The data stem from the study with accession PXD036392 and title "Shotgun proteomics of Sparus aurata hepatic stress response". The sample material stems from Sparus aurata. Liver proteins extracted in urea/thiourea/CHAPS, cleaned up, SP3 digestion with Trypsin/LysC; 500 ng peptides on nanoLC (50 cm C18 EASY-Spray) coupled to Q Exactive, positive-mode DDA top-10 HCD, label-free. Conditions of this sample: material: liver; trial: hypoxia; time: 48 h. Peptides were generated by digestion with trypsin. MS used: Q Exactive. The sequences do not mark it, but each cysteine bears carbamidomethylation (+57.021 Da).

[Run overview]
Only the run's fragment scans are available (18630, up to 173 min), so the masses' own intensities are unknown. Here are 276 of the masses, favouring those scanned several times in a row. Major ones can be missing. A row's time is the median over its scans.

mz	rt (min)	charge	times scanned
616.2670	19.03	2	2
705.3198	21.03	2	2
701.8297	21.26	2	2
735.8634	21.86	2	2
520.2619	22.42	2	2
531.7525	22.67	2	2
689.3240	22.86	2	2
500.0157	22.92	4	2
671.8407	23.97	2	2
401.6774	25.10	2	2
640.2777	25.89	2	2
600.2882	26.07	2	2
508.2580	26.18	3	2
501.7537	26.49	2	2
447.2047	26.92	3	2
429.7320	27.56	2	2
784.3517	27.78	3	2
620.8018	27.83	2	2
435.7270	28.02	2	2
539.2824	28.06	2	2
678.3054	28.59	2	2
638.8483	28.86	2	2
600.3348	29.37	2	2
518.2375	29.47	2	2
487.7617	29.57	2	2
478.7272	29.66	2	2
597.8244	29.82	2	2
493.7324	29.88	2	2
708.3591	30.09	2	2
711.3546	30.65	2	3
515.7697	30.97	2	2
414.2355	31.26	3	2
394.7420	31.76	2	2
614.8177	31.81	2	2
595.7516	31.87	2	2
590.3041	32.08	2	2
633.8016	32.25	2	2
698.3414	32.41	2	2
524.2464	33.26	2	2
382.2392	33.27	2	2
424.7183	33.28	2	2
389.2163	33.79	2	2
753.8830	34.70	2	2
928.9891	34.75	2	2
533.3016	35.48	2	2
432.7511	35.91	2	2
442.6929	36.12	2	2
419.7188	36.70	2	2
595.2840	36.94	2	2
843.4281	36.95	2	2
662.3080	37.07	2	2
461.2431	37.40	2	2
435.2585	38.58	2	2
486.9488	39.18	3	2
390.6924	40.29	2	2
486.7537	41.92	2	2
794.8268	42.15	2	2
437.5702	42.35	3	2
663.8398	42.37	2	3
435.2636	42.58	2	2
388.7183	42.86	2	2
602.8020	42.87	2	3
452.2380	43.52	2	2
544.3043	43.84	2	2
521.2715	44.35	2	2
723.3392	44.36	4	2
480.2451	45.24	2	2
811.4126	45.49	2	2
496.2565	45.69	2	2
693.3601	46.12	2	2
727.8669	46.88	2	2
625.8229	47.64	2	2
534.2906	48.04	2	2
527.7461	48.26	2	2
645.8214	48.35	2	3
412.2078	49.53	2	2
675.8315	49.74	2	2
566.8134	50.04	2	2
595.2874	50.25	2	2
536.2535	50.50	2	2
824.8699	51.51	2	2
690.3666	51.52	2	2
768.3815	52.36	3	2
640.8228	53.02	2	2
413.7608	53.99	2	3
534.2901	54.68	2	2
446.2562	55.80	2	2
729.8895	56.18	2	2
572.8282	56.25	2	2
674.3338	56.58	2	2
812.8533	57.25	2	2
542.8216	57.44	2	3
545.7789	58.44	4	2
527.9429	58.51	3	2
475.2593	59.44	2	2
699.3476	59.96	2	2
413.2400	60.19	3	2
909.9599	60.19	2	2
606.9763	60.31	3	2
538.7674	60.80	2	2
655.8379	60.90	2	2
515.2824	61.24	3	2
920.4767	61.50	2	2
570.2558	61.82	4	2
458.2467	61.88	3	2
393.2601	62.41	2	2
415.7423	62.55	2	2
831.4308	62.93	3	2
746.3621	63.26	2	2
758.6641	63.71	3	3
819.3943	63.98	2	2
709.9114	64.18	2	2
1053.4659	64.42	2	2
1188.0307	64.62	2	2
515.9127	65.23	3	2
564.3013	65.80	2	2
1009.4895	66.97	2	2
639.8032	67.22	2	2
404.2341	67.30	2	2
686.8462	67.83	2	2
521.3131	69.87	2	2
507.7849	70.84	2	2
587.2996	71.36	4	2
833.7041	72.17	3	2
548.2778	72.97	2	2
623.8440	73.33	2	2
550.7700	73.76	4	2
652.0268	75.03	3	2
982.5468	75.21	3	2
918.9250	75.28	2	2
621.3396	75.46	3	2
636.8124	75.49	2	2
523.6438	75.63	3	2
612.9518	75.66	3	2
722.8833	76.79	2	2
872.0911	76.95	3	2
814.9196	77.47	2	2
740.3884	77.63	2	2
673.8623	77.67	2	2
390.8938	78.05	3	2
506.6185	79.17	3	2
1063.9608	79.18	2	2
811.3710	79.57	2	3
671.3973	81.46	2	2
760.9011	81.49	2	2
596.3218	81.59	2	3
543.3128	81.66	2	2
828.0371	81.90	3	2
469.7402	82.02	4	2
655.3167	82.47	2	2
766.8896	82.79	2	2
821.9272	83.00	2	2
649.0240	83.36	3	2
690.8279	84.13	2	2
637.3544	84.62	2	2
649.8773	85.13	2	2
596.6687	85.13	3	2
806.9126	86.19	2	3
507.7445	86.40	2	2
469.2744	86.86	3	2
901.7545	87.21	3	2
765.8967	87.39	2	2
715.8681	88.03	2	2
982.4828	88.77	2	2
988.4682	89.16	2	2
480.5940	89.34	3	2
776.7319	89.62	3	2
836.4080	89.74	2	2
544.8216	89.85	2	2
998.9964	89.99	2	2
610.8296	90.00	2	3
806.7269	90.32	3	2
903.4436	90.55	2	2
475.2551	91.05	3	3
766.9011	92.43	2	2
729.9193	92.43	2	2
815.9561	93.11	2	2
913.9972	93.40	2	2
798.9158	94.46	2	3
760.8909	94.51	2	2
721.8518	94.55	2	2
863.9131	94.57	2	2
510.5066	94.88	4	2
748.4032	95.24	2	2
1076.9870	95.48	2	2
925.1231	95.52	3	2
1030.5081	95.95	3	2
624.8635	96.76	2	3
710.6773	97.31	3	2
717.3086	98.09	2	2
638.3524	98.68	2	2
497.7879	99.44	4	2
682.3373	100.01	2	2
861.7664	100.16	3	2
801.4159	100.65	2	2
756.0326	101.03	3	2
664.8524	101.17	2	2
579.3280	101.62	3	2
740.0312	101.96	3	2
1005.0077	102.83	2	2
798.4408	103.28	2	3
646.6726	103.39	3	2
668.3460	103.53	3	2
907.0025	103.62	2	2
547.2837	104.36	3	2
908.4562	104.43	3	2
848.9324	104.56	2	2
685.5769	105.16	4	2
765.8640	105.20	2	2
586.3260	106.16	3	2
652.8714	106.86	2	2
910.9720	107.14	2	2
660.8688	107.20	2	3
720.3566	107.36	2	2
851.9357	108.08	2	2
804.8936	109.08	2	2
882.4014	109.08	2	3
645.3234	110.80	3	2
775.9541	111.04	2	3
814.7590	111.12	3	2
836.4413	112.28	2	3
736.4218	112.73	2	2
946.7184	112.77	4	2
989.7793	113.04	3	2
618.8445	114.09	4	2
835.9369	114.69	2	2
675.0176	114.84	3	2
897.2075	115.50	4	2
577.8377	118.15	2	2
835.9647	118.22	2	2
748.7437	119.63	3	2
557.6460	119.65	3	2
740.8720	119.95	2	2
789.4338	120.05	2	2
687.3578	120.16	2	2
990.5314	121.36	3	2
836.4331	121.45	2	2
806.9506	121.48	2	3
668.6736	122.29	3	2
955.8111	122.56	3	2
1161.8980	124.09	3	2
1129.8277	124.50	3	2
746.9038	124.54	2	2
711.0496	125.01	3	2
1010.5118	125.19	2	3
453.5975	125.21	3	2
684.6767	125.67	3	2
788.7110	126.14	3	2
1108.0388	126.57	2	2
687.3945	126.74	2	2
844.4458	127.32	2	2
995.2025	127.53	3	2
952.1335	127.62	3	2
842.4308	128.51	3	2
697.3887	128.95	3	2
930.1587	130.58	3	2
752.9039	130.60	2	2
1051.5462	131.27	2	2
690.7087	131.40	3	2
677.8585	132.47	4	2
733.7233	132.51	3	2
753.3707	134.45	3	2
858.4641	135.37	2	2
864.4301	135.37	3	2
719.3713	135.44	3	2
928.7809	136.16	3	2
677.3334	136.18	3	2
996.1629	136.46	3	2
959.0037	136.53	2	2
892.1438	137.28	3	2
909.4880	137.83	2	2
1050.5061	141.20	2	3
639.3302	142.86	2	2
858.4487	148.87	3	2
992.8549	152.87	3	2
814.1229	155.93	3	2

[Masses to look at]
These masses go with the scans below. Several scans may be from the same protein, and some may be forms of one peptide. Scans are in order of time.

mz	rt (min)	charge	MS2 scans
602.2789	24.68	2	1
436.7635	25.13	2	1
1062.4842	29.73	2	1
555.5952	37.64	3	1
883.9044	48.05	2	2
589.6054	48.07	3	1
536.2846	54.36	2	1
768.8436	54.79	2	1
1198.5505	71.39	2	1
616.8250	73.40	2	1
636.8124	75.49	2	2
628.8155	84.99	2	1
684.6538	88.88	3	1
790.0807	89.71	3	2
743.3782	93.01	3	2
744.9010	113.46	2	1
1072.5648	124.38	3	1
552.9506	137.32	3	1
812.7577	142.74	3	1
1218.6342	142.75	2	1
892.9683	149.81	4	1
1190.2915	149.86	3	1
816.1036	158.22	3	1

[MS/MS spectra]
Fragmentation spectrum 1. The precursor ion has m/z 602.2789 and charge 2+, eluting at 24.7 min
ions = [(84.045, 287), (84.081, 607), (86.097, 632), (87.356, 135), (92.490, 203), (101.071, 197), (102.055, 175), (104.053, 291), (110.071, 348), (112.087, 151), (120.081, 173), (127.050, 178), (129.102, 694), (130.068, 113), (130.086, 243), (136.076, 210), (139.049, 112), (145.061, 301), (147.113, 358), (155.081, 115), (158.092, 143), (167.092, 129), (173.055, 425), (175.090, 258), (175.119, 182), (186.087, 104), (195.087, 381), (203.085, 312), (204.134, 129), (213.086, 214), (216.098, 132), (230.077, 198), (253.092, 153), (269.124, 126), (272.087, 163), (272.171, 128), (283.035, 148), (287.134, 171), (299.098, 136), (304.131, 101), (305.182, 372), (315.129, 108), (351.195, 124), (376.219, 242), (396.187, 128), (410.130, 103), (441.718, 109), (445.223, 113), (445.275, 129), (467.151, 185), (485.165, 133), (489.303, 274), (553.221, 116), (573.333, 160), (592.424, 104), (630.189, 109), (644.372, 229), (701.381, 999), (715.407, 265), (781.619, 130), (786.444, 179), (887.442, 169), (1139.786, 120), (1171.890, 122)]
Matches:
#1 GDGSGEPDIATGK: high
From: poly(ADP-ribose) glycohydrolase (pargl, A0A671YJW5)
Interpreted peaks: 147.11 [y1], 204.13 [y2], 305.18 [y3], 376.22 [y4], 489.30 [y5], 701.38 [y7], 351.20 [y7 2+], 887.44 [y9], 173.06 [b2], 230.08 [b3], 129.10 [y1-H2O], 130.09 [y1-NH3], 299.10 [b4-H2O], 485.17 [b6-H2O], 145.06 [a2], 84.05 [immonium E-H2O], 84.08 [immonium K-NH3], 86.10 [immonium L/I], 102.06 [immonium E]
Apparently also in the isolation window: MATNAAAQNAIK/2 at m/z 602.31, with 203.09 [b2], 304.13 [b3], 445.28 [y4], 573.33 [y5], 644.37 [y6], 715.41 [y7], 786.44 [y8]

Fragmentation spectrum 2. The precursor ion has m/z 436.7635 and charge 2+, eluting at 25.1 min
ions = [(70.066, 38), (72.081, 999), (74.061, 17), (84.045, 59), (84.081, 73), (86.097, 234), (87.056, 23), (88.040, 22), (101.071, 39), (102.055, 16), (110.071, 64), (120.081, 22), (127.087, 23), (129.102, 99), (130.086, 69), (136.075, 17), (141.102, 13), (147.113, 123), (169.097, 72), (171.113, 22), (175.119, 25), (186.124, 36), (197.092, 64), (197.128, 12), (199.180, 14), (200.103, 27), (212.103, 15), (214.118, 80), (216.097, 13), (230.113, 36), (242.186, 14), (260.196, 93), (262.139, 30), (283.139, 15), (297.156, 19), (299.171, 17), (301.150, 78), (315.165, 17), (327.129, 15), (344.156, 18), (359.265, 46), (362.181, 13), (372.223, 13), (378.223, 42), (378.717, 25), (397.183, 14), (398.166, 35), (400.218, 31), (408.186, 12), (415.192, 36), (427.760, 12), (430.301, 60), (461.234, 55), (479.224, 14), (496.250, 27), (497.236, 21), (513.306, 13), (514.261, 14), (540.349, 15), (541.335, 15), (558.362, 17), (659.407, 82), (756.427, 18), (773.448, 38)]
Matches:
#1 VNTQAVLK: high
From: Deoxyribose-phosphate aldolase (DERA, A0A671TPJ9)
Interpreted peaks: 147.11 [y1], 260.20 [y2], 359.27 [y3], 430.30 [y4], 558.36 [y5], 659.41 [y6], 773.45 [y7], 214.12 [b2], 315.17 [b3], 514.26 [b5], 129.10 [y1-H2O], 130.09 [y1-NH3], 242.19 [y2-H2O], 541.34 [y5-NH3], 756.43 [y7-NH3], 378.22 [y7-H2O 2+], 378.72 [y7-NH3 2+], 197.09 [b2-NH3], 297.16 [b3-H2O], 496.25 [b5-H2O], 497.24 [b5-NH3], 186.12 [a2], 427.76 [parent-H2O 2+], 171.11 [internal AV], 200.10 [internal QA], 212.10 [internal TQ-H2O], 216.10 [internal NT], 230.11 [internal TQ], 283.14 [internal TQA-H2O], 299.17 [internal QAV], 301.15 [internal TQA], 344.16 [internal NTQ], 400.22 [internal TQAV], 415.19 [internal NTQA], 72.08 [immonium V], 74.06 [immonium T], 84.05 [immonium Q-NH3], 84.08 [immonium K-NH3], 86.10 [immonium L/I], 87.06 [immonium N], 101.07 [immonium Q]

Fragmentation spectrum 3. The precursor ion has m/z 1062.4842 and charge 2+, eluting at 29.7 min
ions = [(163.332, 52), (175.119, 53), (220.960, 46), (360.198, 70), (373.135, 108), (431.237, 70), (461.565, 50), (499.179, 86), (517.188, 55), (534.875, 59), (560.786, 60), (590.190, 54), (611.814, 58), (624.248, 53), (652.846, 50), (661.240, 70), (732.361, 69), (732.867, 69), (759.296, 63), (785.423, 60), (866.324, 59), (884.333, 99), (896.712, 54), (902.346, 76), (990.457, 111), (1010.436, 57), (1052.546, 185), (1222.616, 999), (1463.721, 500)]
Matches: no peptide assigned

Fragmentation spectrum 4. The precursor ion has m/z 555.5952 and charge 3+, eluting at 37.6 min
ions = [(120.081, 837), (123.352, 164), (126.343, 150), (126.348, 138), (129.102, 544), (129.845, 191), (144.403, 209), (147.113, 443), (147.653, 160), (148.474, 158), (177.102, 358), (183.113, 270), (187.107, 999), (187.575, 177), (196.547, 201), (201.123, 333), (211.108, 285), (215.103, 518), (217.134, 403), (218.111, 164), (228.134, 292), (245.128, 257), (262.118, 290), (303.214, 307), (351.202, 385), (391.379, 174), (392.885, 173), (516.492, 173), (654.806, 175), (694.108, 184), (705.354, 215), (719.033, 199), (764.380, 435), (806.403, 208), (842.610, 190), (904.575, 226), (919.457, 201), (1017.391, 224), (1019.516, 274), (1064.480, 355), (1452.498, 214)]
Matches:
#1 LNEPFEETTADDRK: high
From: Cellular retinoic acid-binding protein 1 (fabp4a, A0A671U0W9)
Interpreted peaks: 147.11 [y1], 303.21 [y2], 705.35 [y6], 806.40 [y7], 1064.48 [y9], 654.81 [y11 2+], 228.13 [b2], 129.10 [y1-H2O], 211.11 [b2-NH3], 120.08 [immonium F]

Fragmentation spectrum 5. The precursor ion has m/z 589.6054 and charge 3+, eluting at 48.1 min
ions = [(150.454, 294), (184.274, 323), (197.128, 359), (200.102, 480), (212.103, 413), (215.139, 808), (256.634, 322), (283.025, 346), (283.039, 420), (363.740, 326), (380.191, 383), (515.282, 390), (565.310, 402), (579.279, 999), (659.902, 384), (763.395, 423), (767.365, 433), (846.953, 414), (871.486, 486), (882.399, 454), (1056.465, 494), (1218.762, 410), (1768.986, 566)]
Matches:
#1 MTPNPAVSSDSDVQYR: fairly high
From: Trifunctional enzyme subunit alpha, mitochondrial (HADHA, A0A671Z208)
Interpreted peaks: 565.31 [y4], 767.37 [y6], 882.40 [y7], 1056.47 [y9]

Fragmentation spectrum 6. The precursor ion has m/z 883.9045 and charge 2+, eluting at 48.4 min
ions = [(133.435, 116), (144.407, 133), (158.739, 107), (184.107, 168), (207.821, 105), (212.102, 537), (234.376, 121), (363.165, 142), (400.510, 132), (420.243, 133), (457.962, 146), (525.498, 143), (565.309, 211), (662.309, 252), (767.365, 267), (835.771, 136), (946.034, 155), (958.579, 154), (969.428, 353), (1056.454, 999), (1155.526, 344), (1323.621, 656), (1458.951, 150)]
The same neutral mass as scan 5, in a different charge state and at about the same time. The peaks in common include scan 5's y4, y6 and y9.
Matches:
#1 MTPNPAVSSDSDVQYR: fairly high
From: Trifunctional enzyme subunit alpha, mitochondrial (HADHA, A0A671Z208)
Interpreted peaks: 565.31 [y4], 767.37 [y6], 969.43 [y8], 1056.45 [y9], 1155.53 [y10], 1323.62 [y12], 662.31 [y12 2+], 184.11 [internal PN-CO], 212.10 [internal PN]

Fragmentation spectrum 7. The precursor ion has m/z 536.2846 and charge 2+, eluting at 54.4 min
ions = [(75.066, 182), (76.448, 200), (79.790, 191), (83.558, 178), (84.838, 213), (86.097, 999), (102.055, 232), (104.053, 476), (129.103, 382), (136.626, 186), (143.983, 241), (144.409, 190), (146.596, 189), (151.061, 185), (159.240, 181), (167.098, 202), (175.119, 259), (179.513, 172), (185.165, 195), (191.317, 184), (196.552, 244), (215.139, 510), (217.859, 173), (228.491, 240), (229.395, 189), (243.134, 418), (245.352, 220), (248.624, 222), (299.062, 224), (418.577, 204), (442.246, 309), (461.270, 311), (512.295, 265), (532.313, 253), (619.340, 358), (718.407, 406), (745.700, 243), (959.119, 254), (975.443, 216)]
Matches: not identified

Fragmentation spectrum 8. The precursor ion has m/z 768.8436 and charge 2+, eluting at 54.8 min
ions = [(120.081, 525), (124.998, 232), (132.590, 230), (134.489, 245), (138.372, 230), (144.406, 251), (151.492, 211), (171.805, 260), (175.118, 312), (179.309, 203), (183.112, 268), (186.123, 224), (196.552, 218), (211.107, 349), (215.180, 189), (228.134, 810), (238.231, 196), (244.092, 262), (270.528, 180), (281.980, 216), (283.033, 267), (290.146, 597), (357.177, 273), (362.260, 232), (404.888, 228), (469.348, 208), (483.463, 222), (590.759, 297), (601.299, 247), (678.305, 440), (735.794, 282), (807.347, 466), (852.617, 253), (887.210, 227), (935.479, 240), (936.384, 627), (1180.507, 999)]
Compared with scan 4, the neutral mass is about 128.09 Da lighter. Shared peaks include that scan's b2. Shifted by that mass, divided by the ion's charge: that scan's y2 to 175.12 (y1 here), y7 to 678.31 (y6 here), y9 to 936.38 (y8 here), y11 2+ to 590.76 (y10 2+ here).
Matches:
#1 LNEPFEETTADDR: high
From: Cellular retinoic acid-binding protein 1 (fabp4a, A0A671U0W9)
Interpreted peaks: 175.12 [y1], 290.15 [y2], 678.31 [y6], 807.35 [y7], 936.38 [y8], 1180.51 [y10], 590.76 [y10 2+], 228.13 [b2], 357.18 [b3], 601.30 [b5], 211.11 [b2-NH3], 244.09 [internal NE], 120.08 [immonium F]

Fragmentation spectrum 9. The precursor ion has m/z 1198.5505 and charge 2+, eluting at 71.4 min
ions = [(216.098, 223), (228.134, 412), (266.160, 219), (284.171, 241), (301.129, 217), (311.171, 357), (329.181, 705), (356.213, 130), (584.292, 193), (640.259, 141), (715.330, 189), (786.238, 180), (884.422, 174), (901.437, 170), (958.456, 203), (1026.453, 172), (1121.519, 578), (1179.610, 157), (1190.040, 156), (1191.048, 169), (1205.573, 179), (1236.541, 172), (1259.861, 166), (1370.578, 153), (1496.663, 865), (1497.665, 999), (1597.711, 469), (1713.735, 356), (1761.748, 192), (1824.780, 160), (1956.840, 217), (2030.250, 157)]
Matches:
#1 INTLNQDTPYDYGSVMHYHK: high
From: Metalloendopeptidase (LOC115586110, A0A671XG76)
Interpreted peaks: 284.17 [y2], 584.29 [y4], 715.33 [y5], 901.44 [y7], 958.46 [y8], 1121.52 [y9], 1236.54 [y10], 1496.66 [y12], 1597.71 [y13], 228.13 [b2], 329.18 [b3], 266.16 [y2-H2O], 311.17 [b3-H2O], 1190.04 [parent-NH3 2+], 216.10 [internal NT], 301.13 [internal HY], 1497.67 [y12 isotope]

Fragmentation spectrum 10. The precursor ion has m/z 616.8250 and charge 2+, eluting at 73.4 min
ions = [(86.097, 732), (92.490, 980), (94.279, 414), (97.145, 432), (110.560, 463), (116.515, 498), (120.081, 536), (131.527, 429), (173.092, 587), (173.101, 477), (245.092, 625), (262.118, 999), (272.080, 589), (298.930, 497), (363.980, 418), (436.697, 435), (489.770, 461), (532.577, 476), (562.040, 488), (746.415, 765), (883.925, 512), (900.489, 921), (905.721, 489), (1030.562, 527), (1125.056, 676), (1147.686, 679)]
Matches:
#1 NFAPGPGFGIQK: fairly high
From: Sialidase-1 (NEU1, A0A671WYB5)
Interpreted peaks: 746.42 [y7], 900.49 [y9], 262.12 [b2], 245.09 [b2-NH3], 86.10 [immonium L/I], 120.08 [immonium F]

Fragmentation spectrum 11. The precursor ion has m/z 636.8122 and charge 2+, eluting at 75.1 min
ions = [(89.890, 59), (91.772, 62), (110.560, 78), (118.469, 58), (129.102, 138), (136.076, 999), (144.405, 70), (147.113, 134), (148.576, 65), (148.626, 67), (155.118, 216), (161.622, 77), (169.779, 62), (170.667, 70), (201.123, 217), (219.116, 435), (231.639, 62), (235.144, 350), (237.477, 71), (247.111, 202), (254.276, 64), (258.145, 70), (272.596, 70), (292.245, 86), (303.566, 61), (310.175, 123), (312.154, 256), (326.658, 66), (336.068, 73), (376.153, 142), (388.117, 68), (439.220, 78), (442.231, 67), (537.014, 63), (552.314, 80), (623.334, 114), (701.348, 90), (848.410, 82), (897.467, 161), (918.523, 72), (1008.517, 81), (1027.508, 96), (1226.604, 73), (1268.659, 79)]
Matches:
#1 M[Oxidation]VEPVDLYYK: high
From: Methanethiol oxidase (SELENBP1, A0A671U4Y0)
Interpreted peaks: 147.11 [y1], 310.18 [y2], 701.35 [y5], 897.47 [y7], 247.11 [b2], 376.15 [b3], 129.10 [y1-H2O], 312.15 [b3-CH4SO], 219.12 [a2], 136.08 [immonium Y]

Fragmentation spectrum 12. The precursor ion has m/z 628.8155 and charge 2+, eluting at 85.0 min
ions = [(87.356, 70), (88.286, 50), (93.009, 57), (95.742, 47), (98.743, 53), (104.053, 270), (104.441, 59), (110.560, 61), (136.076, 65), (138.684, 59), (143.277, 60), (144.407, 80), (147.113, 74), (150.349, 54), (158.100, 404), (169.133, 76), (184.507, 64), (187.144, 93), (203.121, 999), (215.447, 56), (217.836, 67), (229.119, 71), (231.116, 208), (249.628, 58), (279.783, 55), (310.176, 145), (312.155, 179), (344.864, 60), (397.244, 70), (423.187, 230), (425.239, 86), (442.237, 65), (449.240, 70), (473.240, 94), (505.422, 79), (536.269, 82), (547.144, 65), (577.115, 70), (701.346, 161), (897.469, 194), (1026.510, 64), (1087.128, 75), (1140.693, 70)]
Compared with scan 11, this peptide measures about 15.99 Da lighter. Recurring here: scan 11's y1, y2, y5 and y7. Shifted by that mass: that scan's b2 to 231.12.
Matches:
#1 MVEPVDLYYK: high
From: Methanethiol oxidase (SELENBP1, A0A671U4Y0)
Interpreted peaks: 147.11 [y1], 310.18 [y2], 473.24 [y3], 701.35 [y5], 897.47 [y7], 449.24 [y7 2+], 1026.51 [y8], 231.12 [b2], 203.12 [a2], 229.12 [internal VE], 312.16 [internal PVD], 425.24 [internal VEPV], 104.05 [immonium M], 136.08 [immonium Y]

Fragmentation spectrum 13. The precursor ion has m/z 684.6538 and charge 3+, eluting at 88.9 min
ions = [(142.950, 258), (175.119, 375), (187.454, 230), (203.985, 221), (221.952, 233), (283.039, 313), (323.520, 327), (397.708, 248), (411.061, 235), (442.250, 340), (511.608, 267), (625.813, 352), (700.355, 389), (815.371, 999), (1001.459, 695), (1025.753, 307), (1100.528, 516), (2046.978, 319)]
Matches:
#1 EGHYGSALHVWDWTTHR: fairly high
From: Methanethiol oxidase (SELENBP1, A0A671U4Y0)
Interpreted peaks: 175.12 [y1], 700.36 [y5], 1001.46 [y7], 1100.53 [y8], 815.37 [b8]

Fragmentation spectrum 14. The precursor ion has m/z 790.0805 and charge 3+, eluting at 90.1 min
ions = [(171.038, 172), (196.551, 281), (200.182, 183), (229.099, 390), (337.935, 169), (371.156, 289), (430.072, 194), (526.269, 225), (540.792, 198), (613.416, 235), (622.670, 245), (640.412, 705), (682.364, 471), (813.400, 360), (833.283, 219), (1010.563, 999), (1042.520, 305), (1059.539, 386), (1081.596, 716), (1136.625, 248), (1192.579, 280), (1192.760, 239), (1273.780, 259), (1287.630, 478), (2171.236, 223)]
Matches:
#1 RVIISAPSADAPMFVMGVNHQK: fairly high
From: Glyceraldehyde-3-phosphate dehydrogenase (GAPDH, A0A671WIK2)
Interpreted peaks: 526.27 [y4], 682.36 [y6], 813.40 [y7], 1059.54 [y9], 1287.63 [y11], 640.41 [b6], 1010.56 [b10], 1081.60 [b11], 1042.52 [y9-NH3], 229.10 [internal PM], 371.16 [internal PSAD]

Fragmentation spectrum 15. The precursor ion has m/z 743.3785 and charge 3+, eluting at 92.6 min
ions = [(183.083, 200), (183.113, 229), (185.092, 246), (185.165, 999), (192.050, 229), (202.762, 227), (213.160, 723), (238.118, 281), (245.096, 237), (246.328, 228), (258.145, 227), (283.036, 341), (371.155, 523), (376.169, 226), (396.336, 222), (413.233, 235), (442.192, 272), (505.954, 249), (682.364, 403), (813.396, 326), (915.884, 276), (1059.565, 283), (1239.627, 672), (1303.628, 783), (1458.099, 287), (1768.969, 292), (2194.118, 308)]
Matches:
#1 VIISAPSADAPM[Oxidation]FVMGVNHQK: low
From: Glyceraldehyde-3-phosphate dehydrogenase (GAPDH, A0A671WIK2), if the peptide is right
Interpreted peaks: 682.36 [y6], 813.40 [y7], 1303.63 [y11], 213.16 [b2], 258.15 [y2-NH3], 1239.63 [y11-CH4SO], 185.17 [a2], 371.16 [internal PSAD], 442.19 [internal PSADA]

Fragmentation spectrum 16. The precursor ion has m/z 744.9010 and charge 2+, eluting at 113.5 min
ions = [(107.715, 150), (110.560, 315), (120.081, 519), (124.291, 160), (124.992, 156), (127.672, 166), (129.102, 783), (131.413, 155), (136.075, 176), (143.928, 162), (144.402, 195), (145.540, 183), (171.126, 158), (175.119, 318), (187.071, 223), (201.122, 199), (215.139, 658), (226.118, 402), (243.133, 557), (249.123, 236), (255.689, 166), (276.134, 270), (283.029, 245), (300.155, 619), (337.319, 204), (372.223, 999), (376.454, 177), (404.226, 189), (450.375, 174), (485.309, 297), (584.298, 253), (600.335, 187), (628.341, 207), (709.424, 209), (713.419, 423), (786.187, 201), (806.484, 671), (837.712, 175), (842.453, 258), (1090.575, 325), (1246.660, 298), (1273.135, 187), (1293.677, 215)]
Matches:
#1 LEGVTFEIDLPQK: high
From: Copper transport protein ATOX1 (atox1, Q53HX5)
Interpreted peaks: 372.22 [y3], 485.31 [y4], 600.34 [y5], 713.42 [y6], 842.45 [y7], 1090.58 [y9], 1246.66 [y11], 243.13 [b2], 300.16 [b3], 129.10 [y1-H2O], 215.14 [a2], 187.07 [internal EG], 201.12 [internal VT], 226.12 [internal PQ], 249.12 [internal TF], 120.08 [immonium F]

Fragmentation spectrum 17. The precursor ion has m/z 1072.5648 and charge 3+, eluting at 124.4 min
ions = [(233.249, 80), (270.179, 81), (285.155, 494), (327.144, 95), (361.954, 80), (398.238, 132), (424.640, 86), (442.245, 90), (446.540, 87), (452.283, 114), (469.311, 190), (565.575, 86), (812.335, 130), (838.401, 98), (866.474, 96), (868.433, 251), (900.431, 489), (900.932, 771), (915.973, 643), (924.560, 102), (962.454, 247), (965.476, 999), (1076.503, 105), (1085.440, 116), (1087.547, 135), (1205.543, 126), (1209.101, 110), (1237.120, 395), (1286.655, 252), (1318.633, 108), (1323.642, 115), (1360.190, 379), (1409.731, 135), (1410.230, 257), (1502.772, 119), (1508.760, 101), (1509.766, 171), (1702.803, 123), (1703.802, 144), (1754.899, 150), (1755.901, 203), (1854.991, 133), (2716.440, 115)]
Matches:
#1 LVGQVFVGGSVINDGPVRVLEDPENQPQPR: fairly high
From: Methanethiol oxidase (SELENBP1, A0A671U4Y0)
Interpreted peaks: 965.48 [y8], 915.97 [y16 2+], 1237.12 [y23 2+], 1286.66 [y24 2+], 1409.73 [y26 2+], 270.18 [b3], 398.24 [b4], 1360.19 [b26 2+], 1755.90 [y15-H2O], 285.16 [internal VGQ], 1410.23 [y26 2+ isotope]

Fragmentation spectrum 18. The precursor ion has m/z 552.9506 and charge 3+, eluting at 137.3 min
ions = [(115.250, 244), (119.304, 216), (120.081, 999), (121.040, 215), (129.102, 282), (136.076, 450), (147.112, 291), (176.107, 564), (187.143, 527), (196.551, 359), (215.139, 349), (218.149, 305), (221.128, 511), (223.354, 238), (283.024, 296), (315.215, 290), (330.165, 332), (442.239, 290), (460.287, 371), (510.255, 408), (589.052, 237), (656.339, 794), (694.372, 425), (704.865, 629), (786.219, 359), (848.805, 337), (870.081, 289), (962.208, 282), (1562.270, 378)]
Matches:
#1 TIDYLEEVAIEYAK: fairly high
From: Trifunctional enzyme subunit alpha, mitochondrial (HADHA, A0A671Z208)
Interpreted peaks: 147.11 [y1], 218.15 [y2], 510.26 [y4], 694.37 [y6], 215.14 [b2], 330.17 [b3], 129.10 [y1-H2O], 187.14 [a2], 136.08 [immonium Y]

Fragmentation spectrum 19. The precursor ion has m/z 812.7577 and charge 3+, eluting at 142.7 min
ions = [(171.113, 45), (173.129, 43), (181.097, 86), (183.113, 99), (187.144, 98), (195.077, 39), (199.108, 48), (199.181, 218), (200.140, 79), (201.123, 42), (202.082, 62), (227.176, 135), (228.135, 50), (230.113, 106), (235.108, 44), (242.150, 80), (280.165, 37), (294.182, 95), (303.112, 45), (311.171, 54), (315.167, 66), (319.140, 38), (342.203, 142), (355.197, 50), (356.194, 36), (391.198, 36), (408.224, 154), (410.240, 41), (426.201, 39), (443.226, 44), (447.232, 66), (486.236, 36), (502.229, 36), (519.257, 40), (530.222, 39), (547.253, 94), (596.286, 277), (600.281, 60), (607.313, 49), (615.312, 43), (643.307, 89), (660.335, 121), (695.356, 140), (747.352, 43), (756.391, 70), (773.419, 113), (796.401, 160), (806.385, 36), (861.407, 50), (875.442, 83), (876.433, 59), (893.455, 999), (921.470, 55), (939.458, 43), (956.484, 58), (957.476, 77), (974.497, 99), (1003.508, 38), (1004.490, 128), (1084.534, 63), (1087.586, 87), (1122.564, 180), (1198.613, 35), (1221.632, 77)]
Matches:
#1 LLDFGNLSNLQVTQPTVGMNFK: high
From: Small ribosomal subunit protein eS17 (RPS17, A0A671TLV1)
Interpreted peaks: 294.18 [y2], 408.22 [y3], 596.29 [y5], 695.36 [y6], 796.40 [y7], 893.46 [y8], 447.23 [y8 2+], 1122.56 [y10], 1221.63 [y11], 227.18 [b2], 342.20 [b3], 660.34 [b6], 773.42 [b7], 974.50 [b9], 1087.59 [b10], 391.20 [y3-NH3], 875.44 [y8-H2O], 876.43 [y8-NH3], 1003.51 [y9-H2O], 1004.49 [y9-NH3], 643.31 [b6-NH3], 756.39 [b7-NH3], 956.48 [b9-H2O], 957.48 [b9-NH3], 1198.61 [b11-NH3], 199.18 [a2], 171.11 [internal PT-CO], 173.13 [internal LS-CO], 181.10 [internal PT-H2O], 183.11 [internal LS-H2O], 199.11 [internal PT], 200.14 [internal NL-CO], 201.12 [internal LS], 202.08 [internal SN], 228.14 [internal NL], 230.11 [internal TQ], 242.15 [internal LQ], 303.11 [internal GMN], 315.17 [internal NLS], 319.14 [internal FGN], 355.20 [internal PTVG], 356.19 [internal NLQ], 443.23 [internal SNLQ], 486.24 [internal PTVGM], 600.28 [internal PTVGMN]

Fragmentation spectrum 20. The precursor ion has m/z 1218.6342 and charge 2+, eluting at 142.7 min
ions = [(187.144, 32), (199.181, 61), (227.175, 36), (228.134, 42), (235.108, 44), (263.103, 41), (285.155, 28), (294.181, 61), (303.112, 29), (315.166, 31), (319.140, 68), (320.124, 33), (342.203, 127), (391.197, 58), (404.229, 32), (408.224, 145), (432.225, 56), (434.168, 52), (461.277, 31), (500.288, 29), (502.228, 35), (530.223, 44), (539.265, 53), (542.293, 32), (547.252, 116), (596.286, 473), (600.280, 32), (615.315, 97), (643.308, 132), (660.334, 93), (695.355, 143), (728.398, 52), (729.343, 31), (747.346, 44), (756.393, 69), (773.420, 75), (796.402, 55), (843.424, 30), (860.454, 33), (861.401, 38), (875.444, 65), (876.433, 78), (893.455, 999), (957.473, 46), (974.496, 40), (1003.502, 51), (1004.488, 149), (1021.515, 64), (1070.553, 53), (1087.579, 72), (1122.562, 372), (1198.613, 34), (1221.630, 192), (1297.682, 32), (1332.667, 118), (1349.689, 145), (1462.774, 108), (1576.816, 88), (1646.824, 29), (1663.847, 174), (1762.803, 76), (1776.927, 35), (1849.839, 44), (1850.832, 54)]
The same neutral mass as scan 19, in a different charge state and at about the same time. The peaks in common include that scan's y2, y3, y5, y6, y7, y8, y10 and y11.
Matches:
#1 LLDFGNLSNLQVTQPTVGMNFK: high
From: Small ribosomal subunit protein eS17 (RPS17, A0A671TLV1)
Interpreted peaks: 294.18 [y2], 408.22 [y3], 539.27 [y4], 596.29 [y5], 695.36 [y6], 796.40 [y7], 893.46 [y8], 1021.52 [y9], 1122.56 [y10], 1221.63 [y11], 1349.69 [y12], 1462.77 [y13], 1576.82 [y14], 1663.85 [y15], 1776.93 [y16], 227.18 [b2], 342.20 [b3], 660.33 [b6], 773.42 [b7], 860.45 [b8], 974.50 [b9], 1087.58 [b10], 391.20 [y3-NH3], 875.44 [y8-H2O], 876.43 [y8-NH3], 1003.50 [y9-H2O], 1004.49 [y9-NH3], 1332.67 [y12-NH3], 1646.82 [y15-NH3], 643.31 [b6-NH3], 756.39 [b7-NH3], 843.42 [b8-NH3], 957.47 [b9-NH3], 1070.55 [b10-NH3], 1198.61 [b11-NH3], 1297.68 [b12-NH3], 199.18 [a2], 228.13 [internal NL], 235.11 [internal DF-CO], 263.10 [internal DF], 285.16 [internal GNL], 303.11 [internal GMN], 315.17 [internal NLS], 319.14 [internal FGN], 320.12 [internal DFG], 432.23 [internal FGNL], 434.17 [internal DFGN], 600.28 [internal PTVGMN]

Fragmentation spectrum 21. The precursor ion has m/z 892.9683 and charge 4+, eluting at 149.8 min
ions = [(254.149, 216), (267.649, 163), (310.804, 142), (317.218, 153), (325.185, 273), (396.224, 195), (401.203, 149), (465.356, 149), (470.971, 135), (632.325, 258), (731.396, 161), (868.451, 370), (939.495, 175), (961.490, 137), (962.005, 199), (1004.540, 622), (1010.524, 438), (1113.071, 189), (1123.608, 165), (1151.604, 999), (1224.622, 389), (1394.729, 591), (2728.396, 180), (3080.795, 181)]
Matches:
#1 KLDALTTGFGFPVGAATLADEVGIDVAAHVAEDLGK: fairly high
From: Trifunctional enzyme subunit alpha, mitochondrial (HADHA, A0A671Z208)
Interpreted peaks: 317.22 [y3], 632.33 [y6], 731.40 [y7], 868.45 [y8], 939.50 [y9], 1010.52 [y10], 1224.62 [y12], 1394.73 [y14], 961.49 [y19 2+], 1004.54 [b10], 1151.60 [b11], 1123.61 [a11], 254.15 [internal PVG], 325.19 [internal PVGA], 396.22 [internal PVGAA], 401.20 [internal DALT]

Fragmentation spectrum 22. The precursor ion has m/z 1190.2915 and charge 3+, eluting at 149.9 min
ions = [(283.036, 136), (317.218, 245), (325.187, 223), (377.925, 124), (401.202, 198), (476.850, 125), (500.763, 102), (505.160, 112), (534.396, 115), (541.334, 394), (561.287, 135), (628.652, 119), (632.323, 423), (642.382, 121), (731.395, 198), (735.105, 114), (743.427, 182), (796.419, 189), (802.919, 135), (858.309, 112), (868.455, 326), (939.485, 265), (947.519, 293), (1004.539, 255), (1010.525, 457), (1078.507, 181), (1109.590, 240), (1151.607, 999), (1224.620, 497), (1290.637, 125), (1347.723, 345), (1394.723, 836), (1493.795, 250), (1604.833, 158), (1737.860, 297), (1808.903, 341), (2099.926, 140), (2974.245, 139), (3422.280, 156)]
The same neutral mass as scan 21, in a different charge state and at about the same time. The peaks in common include scan 21's y3, y6, y7, y8, y9, y10, y12 and y14.
Matches:
#1 KLDALTTGFGFPVGAATLADEVGIDVAAHVAEDLGK: high
From: Trifunctional enzyme subunit alpha, mitochondrial (HADHA, A0A671Z208)
Interpreted peaks: 317.22 [y3], 561.29 [y5], 632.32 [y6], 731.40 [y7], 868.46 [y8], 939.49 [y9], 1010.53 [y10], 1109.59 [y11], 1224.62 [y12], 1394.72 [y14], 1493.80 [y15], 1737.86 [y17], 1808.90 [y18], 541.33 [b5], 642.38 [b6], 743.43 [b7], 947.52 [b9], 1004.54 [b10], 1151.61 [b11], 1347.72 [b13], 1604.83 [y16-H2O], 802.92 [y16-H2O 2+], 325.19 [internal PVGA], 401.20 [internal DALT]

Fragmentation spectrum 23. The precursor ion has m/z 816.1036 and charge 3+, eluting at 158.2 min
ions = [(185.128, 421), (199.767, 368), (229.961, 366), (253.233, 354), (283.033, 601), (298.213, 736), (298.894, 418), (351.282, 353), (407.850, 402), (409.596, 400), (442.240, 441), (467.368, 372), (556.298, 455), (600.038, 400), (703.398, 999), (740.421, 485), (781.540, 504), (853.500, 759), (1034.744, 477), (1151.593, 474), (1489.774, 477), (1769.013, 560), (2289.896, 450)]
Matches:
#1 IAIIVDDIIDDVDSFVAAAETLK: fairly high
From: a variant or close relative of Phosphoribosyl pyrophosphate synthetase associated protein 1 (PRPSAP1, A0A671YLQ3)
Interpreted peaks: 703.40 [y7], 1151.59 [y11], 185.13 [b2], 298.21 [b3], 740.42 [b7], 853.50 [b8]

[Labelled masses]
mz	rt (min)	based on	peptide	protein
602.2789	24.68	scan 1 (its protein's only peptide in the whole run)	GDGSGEPDIATGK	pargl (rests on one peptide)
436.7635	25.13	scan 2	VNTQAVLK	DERA
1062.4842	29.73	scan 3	unlabelled	-
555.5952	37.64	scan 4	LNEPFEETTADDRK	fabp4a
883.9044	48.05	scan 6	MTPNPAVSSDSDVQYR	HADHA
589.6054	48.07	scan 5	MTPNPAVSSDSDVQYR	HADHA
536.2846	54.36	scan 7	unlabelled	-
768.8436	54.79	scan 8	LNEPFEETTADDR	fabp4a
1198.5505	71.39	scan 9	INTLNQDTPYDYGSVMHYHK	Metalloendopeptidase (A0A671XG76)
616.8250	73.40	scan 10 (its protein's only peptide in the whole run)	NFAPGPGFGIQK	NEU1 (rests on one peptide)
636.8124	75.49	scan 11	M[Oxidation]VEPVDLYYK	SELENBP1
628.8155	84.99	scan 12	MVEPVDLYYK	SELENBP1
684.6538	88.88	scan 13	EGHYGSALHVWDWTTHR	SELENBP1
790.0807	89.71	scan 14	RVIISAPSADAPMFVMGVNHQK	GAPDH
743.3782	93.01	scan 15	VIISAPSADAPM[Oxidation]FVMGVNHQK (uncertain)	GAPDH, if the peptide is right
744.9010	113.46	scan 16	LEGVTFEIDLPQK	atox1
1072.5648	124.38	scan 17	LVGQVFVGGSVINDGPVRVLEDPENQPQPR	SELENBP1
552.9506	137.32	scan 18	TIDYLEEVAIEYAK	HADHA
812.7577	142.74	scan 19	LLDFGNLSNLQVTQPTVGMNFK	RPS17
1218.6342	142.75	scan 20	LLDFGNLSNLQVTQPTVGMNFK	RPS17
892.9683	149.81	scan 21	KLDALTTGFGFPVGAATLADEVGIDVAAHVAEDLGK	HADHA
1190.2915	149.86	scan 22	KLDALTTGFGFPVGAATLADEVGIDVAAHVAEDLGK	HADHA
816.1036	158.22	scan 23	IAIIVDDIIDDVDSFVAAAETLK	a variant or close relative of PRPSAP1

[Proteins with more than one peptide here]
- Scans 4 and 8: 2 peptides of Cellular retinoic acid-binding protein 1 (fabp4a, A0A671U0W9). These scans cover residues 68-81 of its 134 residues.
- Scans 5, 6, 18, 21 and 22: 3 peptides of Trifunctional enzyme subunit alpha, mitochondrial (HADHA, A0A671Z208). These scans cover residues 236-249, 570-605 and 661-676 of its 763 residues.
- Scans 11, 12, 13 and 17: 3 peptides of Methanethiol oxidase (SELENBP1, A0A671U4Y0). These scans cover residues 121-130, 221-237 and 333-362 of its 460 residues.